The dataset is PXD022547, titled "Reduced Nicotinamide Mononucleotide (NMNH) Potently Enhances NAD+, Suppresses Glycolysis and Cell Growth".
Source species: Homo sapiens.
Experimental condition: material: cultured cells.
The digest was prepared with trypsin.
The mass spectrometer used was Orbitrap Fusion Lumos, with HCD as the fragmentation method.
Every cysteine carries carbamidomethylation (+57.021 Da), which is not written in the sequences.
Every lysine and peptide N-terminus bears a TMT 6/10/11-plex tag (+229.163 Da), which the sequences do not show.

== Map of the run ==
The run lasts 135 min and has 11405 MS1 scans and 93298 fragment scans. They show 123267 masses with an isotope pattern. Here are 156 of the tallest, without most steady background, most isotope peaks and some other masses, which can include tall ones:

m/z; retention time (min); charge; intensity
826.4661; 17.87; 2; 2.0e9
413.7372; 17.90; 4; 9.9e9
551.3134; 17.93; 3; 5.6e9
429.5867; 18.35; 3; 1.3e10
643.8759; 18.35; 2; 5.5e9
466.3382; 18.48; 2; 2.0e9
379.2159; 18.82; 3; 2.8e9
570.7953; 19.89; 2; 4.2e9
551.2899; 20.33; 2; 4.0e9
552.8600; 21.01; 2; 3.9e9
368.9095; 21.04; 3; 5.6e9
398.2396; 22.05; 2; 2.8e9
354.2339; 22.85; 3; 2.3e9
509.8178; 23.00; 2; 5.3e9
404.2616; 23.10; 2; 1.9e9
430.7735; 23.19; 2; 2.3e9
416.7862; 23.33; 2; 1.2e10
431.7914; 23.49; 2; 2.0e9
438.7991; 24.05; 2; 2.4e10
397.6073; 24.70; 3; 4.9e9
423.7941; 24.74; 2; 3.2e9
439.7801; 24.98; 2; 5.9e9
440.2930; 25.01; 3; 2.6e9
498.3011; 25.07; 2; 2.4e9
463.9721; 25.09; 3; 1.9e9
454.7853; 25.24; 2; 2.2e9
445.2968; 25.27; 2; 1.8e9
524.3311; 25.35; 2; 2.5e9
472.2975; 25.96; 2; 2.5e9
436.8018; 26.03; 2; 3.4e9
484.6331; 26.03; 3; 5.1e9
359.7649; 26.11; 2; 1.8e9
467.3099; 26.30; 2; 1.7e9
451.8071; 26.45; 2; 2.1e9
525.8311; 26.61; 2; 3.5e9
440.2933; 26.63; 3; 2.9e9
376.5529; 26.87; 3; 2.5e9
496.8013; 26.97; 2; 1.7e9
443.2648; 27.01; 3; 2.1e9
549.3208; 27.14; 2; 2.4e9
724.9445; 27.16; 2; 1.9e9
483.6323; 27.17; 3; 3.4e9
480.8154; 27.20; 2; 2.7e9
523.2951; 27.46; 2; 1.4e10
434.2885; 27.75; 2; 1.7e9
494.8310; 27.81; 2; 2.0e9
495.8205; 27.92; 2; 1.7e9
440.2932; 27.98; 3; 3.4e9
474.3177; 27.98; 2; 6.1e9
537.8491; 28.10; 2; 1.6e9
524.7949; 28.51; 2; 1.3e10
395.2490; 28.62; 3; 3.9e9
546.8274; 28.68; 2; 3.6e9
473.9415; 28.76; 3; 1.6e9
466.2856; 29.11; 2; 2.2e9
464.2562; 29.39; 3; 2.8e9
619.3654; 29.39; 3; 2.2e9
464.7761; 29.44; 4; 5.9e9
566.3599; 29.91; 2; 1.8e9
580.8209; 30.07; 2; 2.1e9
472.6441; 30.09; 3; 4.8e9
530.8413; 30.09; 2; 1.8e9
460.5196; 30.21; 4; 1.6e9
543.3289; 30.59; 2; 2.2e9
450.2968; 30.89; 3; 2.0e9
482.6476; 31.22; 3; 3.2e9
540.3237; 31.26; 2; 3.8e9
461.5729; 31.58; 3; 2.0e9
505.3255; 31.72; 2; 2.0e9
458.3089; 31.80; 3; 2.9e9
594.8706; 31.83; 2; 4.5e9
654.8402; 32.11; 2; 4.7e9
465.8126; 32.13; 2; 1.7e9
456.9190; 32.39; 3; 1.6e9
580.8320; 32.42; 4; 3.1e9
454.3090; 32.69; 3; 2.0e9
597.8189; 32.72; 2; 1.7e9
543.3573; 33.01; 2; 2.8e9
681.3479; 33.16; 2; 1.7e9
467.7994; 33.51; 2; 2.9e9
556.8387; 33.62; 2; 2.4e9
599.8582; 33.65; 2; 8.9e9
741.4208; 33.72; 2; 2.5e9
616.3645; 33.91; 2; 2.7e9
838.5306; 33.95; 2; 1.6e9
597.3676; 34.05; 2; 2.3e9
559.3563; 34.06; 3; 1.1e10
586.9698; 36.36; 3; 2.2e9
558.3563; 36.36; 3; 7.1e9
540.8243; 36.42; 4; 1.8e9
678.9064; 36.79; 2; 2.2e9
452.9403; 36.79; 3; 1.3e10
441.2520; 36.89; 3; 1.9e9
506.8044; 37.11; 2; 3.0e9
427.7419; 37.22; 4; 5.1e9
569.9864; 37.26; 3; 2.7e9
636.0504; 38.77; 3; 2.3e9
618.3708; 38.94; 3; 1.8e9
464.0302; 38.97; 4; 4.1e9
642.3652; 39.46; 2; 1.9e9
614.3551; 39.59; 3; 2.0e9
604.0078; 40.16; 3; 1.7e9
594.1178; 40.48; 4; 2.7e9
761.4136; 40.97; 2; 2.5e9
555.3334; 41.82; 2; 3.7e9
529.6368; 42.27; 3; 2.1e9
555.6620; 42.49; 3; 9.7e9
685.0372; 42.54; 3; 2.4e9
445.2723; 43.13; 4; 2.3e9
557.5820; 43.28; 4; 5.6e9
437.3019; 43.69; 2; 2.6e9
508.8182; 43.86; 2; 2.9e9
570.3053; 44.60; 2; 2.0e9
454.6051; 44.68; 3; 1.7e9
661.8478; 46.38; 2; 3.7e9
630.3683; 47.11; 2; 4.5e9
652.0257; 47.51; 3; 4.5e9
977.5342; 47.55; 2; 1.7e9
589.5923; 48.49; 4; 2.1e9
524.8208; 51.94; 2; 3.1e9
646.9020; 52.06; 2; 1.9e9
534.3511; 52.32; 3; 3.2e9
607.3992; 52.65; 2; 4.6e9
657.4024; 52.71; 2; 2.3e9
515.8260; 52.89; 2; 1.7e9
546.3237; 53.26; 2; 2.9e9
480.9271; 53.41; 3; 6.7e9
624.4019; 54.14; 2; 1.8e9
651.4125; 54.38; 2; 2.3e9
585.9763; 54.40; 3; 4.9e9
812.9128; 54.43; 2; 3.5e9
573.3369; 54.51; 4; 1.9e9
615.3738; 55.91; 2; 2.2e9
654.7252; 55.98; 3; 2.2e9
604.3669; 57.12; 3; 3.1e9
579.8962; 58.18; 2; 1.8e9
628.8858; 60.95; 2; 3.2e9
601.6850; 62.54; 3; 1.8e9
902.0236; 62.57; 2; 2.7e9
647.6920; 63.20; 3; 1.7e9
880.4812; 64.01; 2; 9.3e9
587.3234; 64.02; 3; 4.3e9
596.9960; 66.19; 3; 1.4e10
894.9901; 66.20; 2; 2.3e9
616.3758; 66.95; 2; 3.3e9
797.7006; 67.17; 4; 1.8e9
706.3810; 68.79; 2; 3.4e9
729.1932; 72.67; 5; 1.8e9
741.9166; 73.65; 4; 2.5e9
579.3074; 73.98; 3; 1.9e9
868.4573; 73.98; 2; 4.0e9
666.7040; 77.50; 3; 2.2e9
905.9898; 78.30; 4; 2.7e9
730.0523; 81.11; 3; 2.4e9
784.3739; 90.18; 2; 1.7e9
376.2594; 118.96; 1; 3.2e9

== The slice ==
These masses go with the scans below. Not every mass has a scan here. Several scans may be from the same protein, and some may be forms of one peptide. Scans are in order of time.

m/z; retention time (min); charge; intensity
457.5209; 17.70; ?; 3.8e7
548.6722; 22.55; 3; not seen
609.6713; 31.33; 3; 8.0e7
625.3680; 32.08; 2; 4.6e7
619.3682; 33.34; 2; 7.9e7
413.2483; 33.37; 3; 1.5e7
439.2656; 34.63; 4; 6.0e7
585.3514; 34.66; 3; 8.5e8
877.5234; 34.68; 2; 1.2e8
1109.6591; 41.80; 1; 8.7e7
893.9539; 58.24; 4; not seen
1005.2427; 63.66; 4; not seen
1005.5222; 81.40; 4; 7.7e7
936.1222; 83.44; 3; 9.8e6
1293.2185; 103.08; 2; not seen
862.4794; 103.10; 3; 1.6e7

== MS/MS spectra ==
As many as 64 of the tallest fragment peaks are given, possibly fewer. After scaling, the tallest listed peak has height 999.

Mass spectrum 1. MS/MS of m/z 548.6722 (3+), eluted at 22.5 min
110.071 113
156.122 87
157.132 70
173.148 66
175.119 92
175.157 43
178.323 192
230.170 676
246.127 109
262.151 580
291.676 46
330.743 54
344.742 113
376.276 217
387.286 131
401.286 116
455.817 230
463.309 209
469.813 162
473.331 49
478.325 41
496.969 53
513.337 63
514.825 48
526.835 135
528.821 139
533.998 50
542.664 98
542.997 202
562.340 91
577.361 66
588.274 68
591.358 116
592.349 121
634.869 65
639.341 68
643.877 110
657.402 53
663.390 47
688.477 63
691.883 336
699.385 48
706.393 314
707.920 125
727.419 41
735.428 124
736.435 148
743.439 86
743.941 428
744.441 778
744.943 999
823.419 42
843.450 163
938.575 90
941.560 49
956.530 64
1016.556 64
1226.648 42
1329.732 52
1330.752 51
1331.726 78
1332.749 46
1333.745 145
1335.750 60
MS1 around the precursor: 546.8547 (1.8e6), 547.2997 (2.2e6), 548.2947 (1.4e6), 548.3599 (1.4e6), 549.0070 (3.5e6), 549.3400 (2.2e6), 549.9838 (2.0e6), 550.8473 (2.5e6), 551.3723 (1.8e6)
Candidate peptides:
* TKLHNESK - 99%
Peak annotations: 230.170 cleaved tag, 706.393 y4, 376.276 y1, 463.309 y2, 542.997 precursor-NH3(3+), 843.450 y5, 469.813 b4(2+), 526.835 b5(2+), 592.349 y3, 591.358 b6(2+), 401.286 b3(2+), 344.742 b2(2+), 110.071 immonium H, 542.664 precursor-H2O(3+), 634.869 b7(2+), 956.530 y6, 688.477 b2, 657.402 y7(2+)

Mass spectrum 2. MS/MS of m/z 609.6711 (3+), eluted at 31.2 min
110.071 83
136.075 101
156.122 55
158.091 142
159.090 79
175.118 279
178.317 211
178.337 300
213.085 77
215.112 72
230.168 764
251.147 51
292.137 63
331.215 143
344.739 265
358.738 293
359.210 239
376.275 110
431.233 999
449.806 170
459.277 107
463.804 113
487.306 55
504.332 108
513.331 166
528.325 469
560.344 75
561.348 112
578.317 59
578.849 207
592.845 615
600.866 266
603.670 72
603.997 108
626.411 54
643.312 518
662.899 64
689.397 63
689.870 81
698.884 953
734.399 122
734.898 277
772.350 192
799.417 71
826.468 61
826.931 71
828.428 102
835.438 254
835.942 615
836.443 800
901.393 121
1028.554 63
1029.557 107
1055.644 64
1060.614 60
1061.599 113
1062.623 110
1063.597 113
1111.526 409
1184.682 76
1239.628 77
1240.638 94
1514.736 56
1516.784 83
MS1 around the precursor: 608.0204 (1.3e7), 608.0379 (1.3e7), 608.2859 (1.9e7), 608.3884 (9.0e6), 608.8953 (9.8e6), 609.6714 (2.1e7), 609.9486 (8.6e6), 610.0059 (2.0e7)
Candidate peptides:
* EKPLEEPDAQGR - 99%
Peak annotations: 431.233 y4, 698.884 b8(2+), 230.168 cleaved tag, 592.845 b6(2+), 643.312 y6, 528.325 b5(2+), 1111.526 y10, 358.738 b2(2+), 175.118 y1, 734.898 y11(2+), 359.210 b1, 772.350 y7, 331.215 a1, 158.091 y1-NH3, 734.399 b9(2+), 901.393 y8, 463.804 b4(2+), 603.997 precursor-NH3(3+), 213.085 internal PD, 1184.682 b6, 215.112 y2-NH3, 1055.644 b5

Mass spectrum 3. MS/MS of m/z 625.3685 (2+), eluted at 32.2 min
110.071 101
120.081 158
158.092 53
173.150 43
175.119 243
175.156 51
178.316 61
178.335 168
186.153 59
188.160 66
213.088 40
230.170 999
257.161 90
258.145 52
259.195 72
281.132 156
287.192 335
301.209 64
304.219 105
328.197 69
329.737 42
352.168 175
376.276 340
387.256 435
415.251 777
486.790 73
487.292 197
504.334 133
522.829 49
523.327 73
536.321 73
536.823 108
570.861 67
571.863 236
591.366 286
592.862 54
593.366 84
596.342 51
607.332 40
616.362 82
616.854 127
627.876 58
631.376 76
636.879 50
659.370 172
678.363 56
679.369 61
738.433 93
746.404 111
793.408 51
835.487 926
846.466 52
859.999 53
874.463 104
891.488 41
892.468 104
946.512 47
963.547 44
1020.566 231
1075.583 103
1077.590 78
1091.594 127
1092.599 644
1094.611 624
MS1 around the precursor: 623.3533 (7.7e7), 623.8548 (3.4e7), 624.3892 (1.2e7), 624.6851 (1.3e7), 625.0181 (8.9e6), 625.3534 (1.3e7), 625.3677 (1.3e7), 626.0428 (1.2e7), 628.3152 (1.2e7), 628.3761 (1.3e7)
Candidate peptides:
* GQPFSQK - 99%
Peak annotations: 230.170 cleaved tag, 835.487 y5, 415.251 b2, 387.256 a2, 376.276 y1, 287.192 b1, 591.366 y3, 659.370 b4, 120.081 immonium F, 504.334 y2, 616.854 precursor-NH3(2+), 746.404 b5, 874.463 b6, 738.433 y4, 616.362 precursor-H2O(2+), 631.376 a4, 259.195 a1, 846.466 a6, 946.512 y6-NH3, 963.547 y6

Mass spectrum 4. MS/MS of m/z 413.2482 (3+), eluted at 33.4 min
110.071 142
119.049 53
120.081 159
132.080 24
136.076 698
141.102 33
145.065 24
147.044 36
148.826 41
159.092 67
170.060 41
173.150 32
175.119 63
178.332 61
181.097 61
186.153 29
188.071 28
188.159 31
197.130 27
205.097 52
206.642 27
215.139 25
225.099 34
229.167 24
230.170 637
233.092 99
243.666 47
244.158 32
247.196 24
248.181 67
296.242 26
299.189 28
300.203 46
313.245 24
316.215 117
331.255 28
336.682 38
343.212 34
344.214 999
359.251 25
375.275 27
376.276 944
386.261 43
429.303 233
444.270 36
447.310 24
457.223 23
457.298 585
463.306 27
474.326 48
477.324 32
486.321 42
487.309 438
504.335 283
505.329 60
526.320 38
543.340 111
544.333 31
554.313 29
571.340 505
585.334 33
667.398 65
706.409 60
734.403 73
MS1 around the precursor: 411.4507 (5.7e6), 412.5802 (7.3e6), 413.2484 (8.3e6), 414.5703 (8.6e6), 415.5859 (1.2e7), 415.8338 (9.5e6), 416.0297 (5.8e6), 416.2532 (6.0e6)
Candidate peptides:
* NGAVYGAK - 95%
Peak annotations: 344.214 b1, 376.276 y1, 136.076 immonium Y, 230.170 cleaved tag, 571.340 b4, 487.309 y3-NH3, 504.335 y3, 429.303 y2-H2O, 316.215 a1, 734.403 b5, 667.398 y4, 706.409 a5, 486.321 y3-H2O, 244.158 y3-NH3(2+), 554.313 b4-NH3, 359.251 y1-NH3, 447.310 y2

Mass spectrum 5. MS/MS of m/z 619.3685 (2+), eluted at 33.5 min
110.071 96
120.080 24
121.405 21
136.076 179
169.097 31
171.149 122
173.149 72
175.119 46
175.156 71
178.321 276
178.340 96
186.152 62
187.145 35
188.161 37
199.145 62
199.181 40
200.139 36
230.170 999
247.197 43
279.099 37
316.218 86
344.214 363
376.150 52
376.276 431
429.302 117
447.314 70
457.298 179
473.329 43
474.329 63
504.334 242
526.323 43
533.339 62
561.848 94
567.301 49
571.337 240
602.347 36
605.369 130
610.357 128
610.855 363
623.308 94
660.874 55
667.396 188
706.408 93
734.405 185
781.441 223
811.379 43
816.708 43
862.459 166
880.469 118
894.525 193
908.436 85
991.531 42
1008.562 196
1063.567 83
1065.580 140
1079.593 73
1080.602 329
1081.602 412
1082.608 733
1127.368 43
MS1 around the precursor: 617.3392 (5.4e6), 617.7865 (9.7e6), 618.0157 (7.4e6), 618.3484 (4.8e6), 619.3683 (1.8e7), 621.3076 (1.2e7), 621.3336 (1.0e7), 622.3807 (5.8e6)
The same neutral mass as scan 4, in a different charge state and at about the same time. Recurring here: scan 4's b1, b4, b5, y1, y2, y3 and y4.
Candidate peptides:
* NGAVYGAK - 95%
Peak annotations: 230.170 cleaved tag, 376.276 y1, 610.855 precursor-NH3(2+), 344.214 b1, 504.334 y3, 571.337 b4, 894.525 y7, 667.396 y4, 734.405 b5, 136.076 immonium Y, 862.459 b7, 610.357 precursor-H2O(2+), 429.302 y2-H2O, 706.408 a5, 316.218 a1, 447.314 y2

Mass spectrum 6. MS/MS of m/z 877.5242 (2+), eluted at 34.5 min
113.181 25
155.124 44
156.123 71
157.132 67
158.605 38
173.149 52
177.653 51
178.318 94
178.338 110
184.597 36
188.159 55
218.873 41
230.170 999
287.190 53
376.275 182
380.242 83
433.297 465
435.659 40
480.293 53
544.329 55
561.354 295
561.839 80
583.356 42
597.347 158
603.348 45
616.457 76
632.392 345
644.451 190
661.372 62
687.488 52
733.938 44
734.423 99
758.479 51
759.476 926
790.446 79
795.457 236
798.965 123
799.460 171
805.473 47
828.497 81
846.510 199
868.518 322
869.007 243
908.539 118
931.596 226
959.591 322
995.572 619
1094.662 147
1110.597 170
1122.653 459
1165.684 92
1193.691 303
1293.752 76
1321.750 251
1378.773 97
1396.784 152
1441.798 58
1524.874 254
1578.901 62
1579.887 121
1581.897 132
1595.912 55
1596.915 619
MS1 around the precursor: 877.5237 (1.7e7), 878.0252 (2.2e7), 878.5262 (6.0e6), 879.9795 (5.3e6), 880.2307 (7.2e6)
Candidate peptides:
* GKDSLYAQGK - 99%
Peak annotations: 230.170 cleaved tag, 759.476 b3, 995.572 y7, 433.297 y2, 1122.653 b6, 632.392 y4, 868.518 precursor-H2O(2+), 959.591 b5, 1193.691 b7, 561.354 y3, 1321.750 b8, 869.007 precursor-NH3(2+), 795.457 y5, 931.596 a5, 846.510 b4, 644.451 b2, 376.275 y1, 1110.597 y8, 597.347 b7(2+), 1094.662 a6, 908.539 y6, 1378.773 b9, 828.497 b4-H2O, 1293.752 a8, 616.457 a2, 661.372 b8(2+), 544.329 y3-NH3, 287.190 b1

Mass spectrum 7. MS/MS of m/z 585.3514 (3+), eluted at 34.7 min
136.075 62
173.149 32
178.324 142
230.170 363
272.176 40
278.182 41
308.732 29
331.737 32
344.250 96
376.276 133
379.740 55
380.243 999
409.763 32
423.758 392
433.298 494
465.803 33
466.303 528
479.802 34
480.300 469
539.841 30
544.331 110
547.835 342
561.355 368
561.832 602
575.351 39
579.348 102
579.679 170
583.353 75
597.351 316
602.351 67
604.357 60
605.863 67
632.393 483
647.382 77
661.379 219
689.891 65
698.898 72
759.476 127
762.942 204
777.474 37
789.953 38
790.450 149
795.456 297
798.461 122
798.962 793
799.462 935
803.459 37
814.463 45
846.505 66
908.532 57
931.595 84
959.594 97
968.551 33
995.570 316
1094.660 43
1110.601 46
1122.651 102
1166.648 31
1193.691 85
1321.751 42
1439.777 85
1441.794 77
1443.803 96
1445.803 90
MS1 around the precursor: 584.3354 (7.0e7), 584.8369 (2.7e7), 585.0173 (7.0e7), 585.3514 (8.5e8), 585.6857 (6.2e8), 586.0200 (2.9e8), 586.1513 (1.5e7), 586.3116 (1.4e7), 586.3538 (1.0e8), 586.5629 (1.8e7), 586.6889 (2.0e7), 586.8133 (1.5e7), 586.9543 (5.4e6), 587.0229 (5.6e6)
The same neutral mass as scan 6, in a different charge state and at about the same time. Shared peaks include that scan's b8(2+), y1, y2, y3, y4, y5, y7 and y8.
Candidate peptides:
* GKDSLYAQGK - 99%
Peak annotations: 380.243 b3(2+), 561.832 b6(2+), 433.298 y2, 632.393 y4, 480.300 b5(2+), 423.758 b4(2+), 561.355 y3, 230.170 cleaved tag, 995.570 y7, 597.351 b7(2+), 795.456 y5, 661.379 b8(2+), 579.679 precursor-NH3(3+), 376.276 y1, 759.476 b3, 544.331 y3-NH3, 579.348 precursor-H2O(3+), 1122.651 b6, 959.594 b5, 1193.691 b7, 931.595 a5, 846.505 b4, 689.891 b9(2+), 136.075 immonium Y, 1110.601 y8, 1094.660 a6, 1321.751 b8

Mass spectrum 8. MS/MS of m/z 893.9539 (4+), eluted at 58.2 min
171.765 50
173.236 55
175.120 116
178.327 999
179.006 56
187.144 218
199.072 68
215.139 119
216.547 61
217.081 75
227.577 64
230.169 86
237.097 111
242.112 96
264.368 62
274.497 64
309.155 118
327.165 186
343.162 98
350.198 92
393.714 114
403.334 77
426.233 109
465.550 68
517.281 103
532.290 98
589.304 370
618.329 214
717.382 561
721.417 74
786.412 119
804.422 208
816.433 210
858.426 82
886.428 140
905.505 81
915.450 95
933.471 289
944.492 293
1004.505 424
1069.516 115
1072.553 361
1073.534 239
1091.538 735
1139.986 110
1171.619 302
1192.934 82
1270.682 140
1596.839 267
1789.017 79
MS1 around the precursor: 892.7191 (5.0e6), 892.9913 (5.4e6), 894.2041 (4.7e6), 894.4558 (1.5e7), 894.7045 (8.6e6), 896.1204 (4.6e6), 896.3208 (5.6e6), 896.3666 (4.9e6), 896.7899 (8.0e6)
Candidate peptides:
* ASETVSEASPGSTASQTGVPTQVVQQVQGTQQR - 90%
Peak annotations: 1091.538 b9, 1004.505 b8, 589.304 y5, 1072.553 y9, 1171.619 y10, 944.492 y8, 933.471 b7, 1596.839 y14, 1073.534 b9-H2O, 618.329 b4, 816.433 y7, 804.422 b6, 327.165 internal PTQ, 1270.682 y11, 786.412 b6-H2O, 309.155 internal PTQ-H2O, 175.120 y1, 426.233 internal VPTQ, 517.281 b3, 343.162 internal PGST, 532.290 y4, 242.112 internal SPG, 915.450 b7-H2O, 230.169 cleaved tag, 217.081 internal SE, 199.072 internal SE-H2O

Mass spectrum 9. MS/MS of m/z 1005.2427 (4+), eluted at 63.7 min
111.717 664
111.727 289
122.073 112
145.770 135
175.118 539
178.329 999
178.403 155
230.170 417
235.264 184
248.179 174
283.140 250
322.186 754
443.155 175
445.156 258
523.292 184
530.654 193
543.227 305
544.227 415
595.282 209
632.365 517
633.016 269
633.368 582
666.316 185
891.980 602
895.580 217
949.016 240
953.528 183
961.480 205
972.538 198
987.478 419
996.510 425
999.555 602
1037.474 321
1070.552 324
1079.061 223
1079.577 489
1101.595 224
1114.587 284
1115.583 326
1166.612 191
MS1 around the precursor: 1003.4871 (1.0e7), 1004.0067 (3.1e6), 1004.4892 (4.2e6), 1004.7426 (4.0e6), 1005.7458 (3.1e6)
Candidate peptides:
* KDRWEEAGPPSALSSSAPGQGPEADGQWASADFR selected as M+2 - 50%
* KDRWEEAGPPSALSSSAPGQ[+0.9840]GPEADGQWASADFR selected as M+1 - 10%
Deamidation and a 13C precursor both add about 1 Da.
Peak annotations, taking the likeliest candidate: 322.186 y2, 891.980 b12(2+), 175.118 y1, 230.170 cleaved tag, 1070.552 b16-NH3(2+), 1037.474 y9, 1114.587 b17(2+), 283.140 internal PGQ, 1079.061 b16(2+), 595.282 y5, 666.316 y6

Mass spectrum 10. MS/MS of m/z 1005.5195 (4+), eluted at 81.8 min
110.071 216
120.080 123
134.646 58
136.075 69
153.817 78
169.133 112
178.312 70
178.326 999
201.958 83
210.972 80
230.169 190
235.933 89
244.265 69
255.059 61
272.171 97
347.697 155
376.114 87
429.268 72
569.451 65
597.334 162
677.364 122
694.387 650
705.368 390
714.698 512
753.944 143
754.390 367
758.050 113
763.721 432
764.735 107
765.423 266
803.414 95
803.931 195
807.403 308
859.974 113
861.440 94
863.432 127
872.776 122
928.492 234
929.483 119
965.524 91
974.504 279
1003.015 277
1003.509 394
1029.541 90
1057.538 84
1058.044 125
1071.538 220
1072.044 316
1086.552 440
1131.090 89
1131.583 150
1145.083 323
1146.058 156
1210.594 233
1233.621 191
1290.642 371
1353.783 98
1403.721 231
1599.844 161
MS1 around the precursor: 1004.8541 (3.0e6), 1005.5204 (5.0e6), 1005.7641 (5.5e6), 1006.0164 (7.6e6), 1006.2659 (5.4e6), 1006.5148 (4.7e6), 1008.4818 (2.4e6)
Candidate peptides:
* MDPKYQRVELNDGHFMPVLGFGTYAPPEVPR - 99%
Peak annotations: 694.387 y6, 714.698 b14(3+), 1086.552 y10, 763.721 b15(3+), 1003.509 b13(2+) M+1, 1290.642 y12, 1145.083 b15(2+), 1072.044 b14(2+) M+1, 807.403 b16(3+), 974.504 b12(2+), 1003.015 b13(2+), 765.423 y7, 928.492 y8, 1210.594 b16(2+), 1403.721 y13, 1071.538 b14(2+), 110.071 immonium H, 1233.621 y11, 230.169 cleaved tag, 597.334 y5, 1599.844 y15, 347.697 y6(2+), 120.080 immonium F, 677.364 y6-NH3, 872.776 b18(3+), 929.483 b20(3+), 859.974 b10(2+), 272.171 y2, 965.524 b12-H2O(2+), 1029.541 y9, 136.075 immonium Y

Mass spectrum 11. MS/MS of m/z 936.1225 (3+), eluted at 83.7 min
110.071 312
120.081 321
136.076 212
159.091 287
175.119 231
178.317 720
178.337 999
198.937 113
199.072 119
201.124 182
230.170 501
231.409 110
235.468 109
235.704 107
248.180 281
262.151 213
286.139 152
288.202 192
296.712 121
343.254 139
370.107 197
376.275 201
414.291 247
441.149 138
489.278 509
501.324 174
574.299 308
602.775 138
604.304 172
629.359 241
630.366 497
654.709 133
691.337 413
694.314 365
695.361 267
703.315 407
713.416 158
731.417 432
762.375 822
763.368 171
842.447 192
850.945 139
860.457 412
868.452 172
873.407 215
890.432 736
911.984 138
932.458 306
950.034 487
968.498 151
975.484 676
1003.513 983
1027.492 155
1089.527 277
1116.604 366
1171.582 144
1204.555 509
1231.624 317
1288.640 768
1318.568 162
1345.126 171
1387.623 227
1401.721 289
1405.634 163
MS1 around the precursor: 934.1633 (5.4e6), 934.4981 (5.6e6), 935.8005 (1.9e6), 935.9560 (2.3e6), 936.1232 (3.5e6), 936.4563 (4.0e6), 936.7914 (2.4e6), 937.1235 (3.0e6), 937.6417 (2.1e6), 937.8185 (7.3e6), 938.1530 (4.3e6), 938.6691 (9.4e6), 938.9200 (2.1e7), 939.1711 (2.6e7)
Candidate peptides:
* LASETEDNDNSLGDILQASDNLSR - 99%
Peak annotations: 1003.513 y9, 762.375 y7, 1288.640 y12, 890.432 y8, 975.484 b7, 1204.555 b9, 489.278 y4, 230.170 cleaved tag, 630.366 b4, 731.417 b5, 691.337 y6, 860.457 b6, 1116.604 y10, 1231.624 y11, 1089.527 b8, 414.291 b2, 175.119 y1, 1387.623 b11-H2O, 873.407 y8-NH3, 262.151 y2, 842.447 b6-H2O, 201.124 internal SL, 501.324 b3, 604.304 y5, 1405.634 b11, 286.139 internal LGD, 343.254 b1

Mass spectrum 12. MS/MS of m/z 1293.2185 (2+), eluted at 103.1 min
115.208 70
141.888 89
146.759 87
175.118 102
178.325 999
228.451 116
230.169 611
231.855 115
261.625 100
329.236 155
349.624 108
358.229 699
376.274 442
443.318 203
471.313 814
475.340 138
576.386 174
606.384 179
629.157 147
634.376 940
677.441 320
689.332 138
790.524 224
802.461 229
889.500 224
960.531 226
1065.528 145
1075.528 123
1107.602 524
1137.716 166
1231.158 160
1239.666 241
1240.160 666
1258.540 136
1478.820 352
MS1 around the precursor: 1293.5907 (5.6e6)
Candidate peptides:
* QLYPASAFPEDFSILTTVK - 99%
Peak annotations: 634.376 b3, 471.313 b2, 358.229 b1, 230.169 cleaved tag, 1107.602 b8, 376.274 y1, 1478.820 y11, 677.441 y4, 802.461 b5, 960.531 b7, 889.500 b6, 790.524 y5, 443.318 a2, 606.384 a3, 576.386 y3, 1137.716 y8, 475.340 y2

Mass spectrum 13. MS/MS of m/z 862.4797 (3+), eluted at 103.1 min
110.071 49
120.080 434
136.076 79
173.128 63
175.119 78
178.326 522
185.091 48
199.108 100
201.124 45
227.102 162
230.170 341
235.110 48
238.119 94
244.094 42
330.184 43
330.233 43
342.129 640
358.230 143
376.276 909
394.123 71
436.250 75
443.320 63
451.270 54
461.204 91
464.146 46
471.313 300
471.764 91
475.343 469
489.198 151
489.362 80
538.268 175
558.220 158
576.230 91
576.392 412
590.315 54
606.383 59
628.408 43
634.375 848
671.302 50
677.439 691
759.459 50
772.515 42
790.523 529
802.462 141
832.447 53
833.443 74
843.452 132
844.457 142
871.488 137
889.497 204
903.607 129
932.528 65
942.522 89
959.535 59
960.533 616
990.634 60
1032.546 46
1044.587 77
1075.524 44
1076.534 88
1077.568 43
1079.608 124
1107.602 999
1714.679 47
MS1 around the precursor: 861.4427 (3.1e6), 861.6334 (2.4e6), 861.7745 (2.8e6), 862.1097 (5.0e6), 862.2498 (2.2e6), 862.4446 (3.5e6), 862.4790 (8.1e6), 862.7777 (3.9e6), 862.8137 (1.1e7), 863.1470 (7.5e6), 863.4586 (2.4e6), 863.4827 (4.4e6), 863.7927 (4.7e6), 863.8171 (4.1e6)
The same neutral mass as scan 12, at another charge and at about the same time. Shared peaks include scan 12's b6, b7, b8, y1, y2, y3, y4 and y5.
Candidate peptides:
* QLYPASAFPEDFSILTTVK - 99%
Peak annotations: 1107.602 b8, 376.276 y1, 634.375 b3, 677.439 y4, 342.129 internal PED, 960.533 b7, 790.523 y5, 475.343 y2, 120.080 immonium F, 576.392 y3, 230.170 cleaved tag, 471.313 b2, 889.497 b6, 227.102 internal PE, 489.198 internal FPED, 358.230 b1, 802.462 b5, 871.488 b6-H2O, 903.607 y6, 1079.608 a8, 199.108 internal PE-CO, 576.230 internal PEDFS, 942.522 b7-H2O, 136.076 immonium Y, 173.128 internal SI-CO, 443.320 a2, 990.634 y7, 606.383 a3, 201.124 internal SI, 330.233 a1, 772.515 y5-H2O

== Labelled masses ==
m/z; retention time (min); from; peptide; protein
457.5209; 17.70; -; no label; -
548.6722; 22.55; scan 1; TKLHNESK; DIDO1
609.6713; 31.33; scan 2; EKPLEEPDAQGR; DIDO1
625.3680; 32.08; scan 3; GQPFSQK; RFX1
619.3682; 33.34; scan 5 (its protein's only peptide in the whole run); NGAVYGAK; PXMP4 (rests on one peptide)
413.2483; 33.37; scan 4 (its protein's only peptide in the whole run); NGAVYGAK; PXMP4 (rests on one peptide)
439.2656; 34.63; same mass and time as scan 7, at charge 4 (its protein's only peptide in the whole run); GKDSLYAQGK; RPL36A (rests on one peptide)
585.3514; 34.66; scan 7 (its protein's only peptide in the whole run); GKDSLYAQGK; RPL36A (rests on one peptide)
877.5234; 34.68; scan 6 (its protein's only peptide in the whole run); GKDSLYAQGK; RPL36A (rests on one peptide)
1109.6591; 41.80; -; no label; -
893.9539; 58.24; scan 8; ASETVSEASPGSTASQTGVPTQVVQQVQGTQQR; RFX1
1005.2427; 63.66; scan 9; KDRWEEAGPPSALSSSAPGQGPEADGQWASADFR selected as M+2 (uncertain); DIDO1, if the peptide is right
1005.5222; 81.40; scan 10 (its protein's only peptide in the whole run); MDPKYQRVELNDGHFMPVLGFGTYAPPEVPR; AKR1C4 (rests on one peptide)
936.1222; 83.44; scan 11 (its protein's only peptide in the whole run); LASETEDNDNSLGDILQASDNLSR; GGA3 (rests on one peptide)
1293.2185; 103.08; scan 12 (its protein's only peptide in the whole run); QLYPASAFPEDFSILTTVK; COL5A1 (rests on one peptide)
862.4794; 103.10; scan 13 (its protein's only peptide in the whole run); QLYPASAFPEDFSILTTVK; COL5A1 (rests on one peptide)

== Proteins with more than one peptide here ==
- Scans 1 and 2: 2 peptides of Death-inducer obliterator 1 (DIDO1, Q9BTC0). These scans cover residues 783-790 and 2097-2108 of its 2240 residues. Scan 9 may belong here too.
- Scans 3 and 8: 2 peptides of MHC class II regulatory factor RFX1 (RFX1, P22670). These scans cover residues 112-144 and 531-537 of its 979 residues.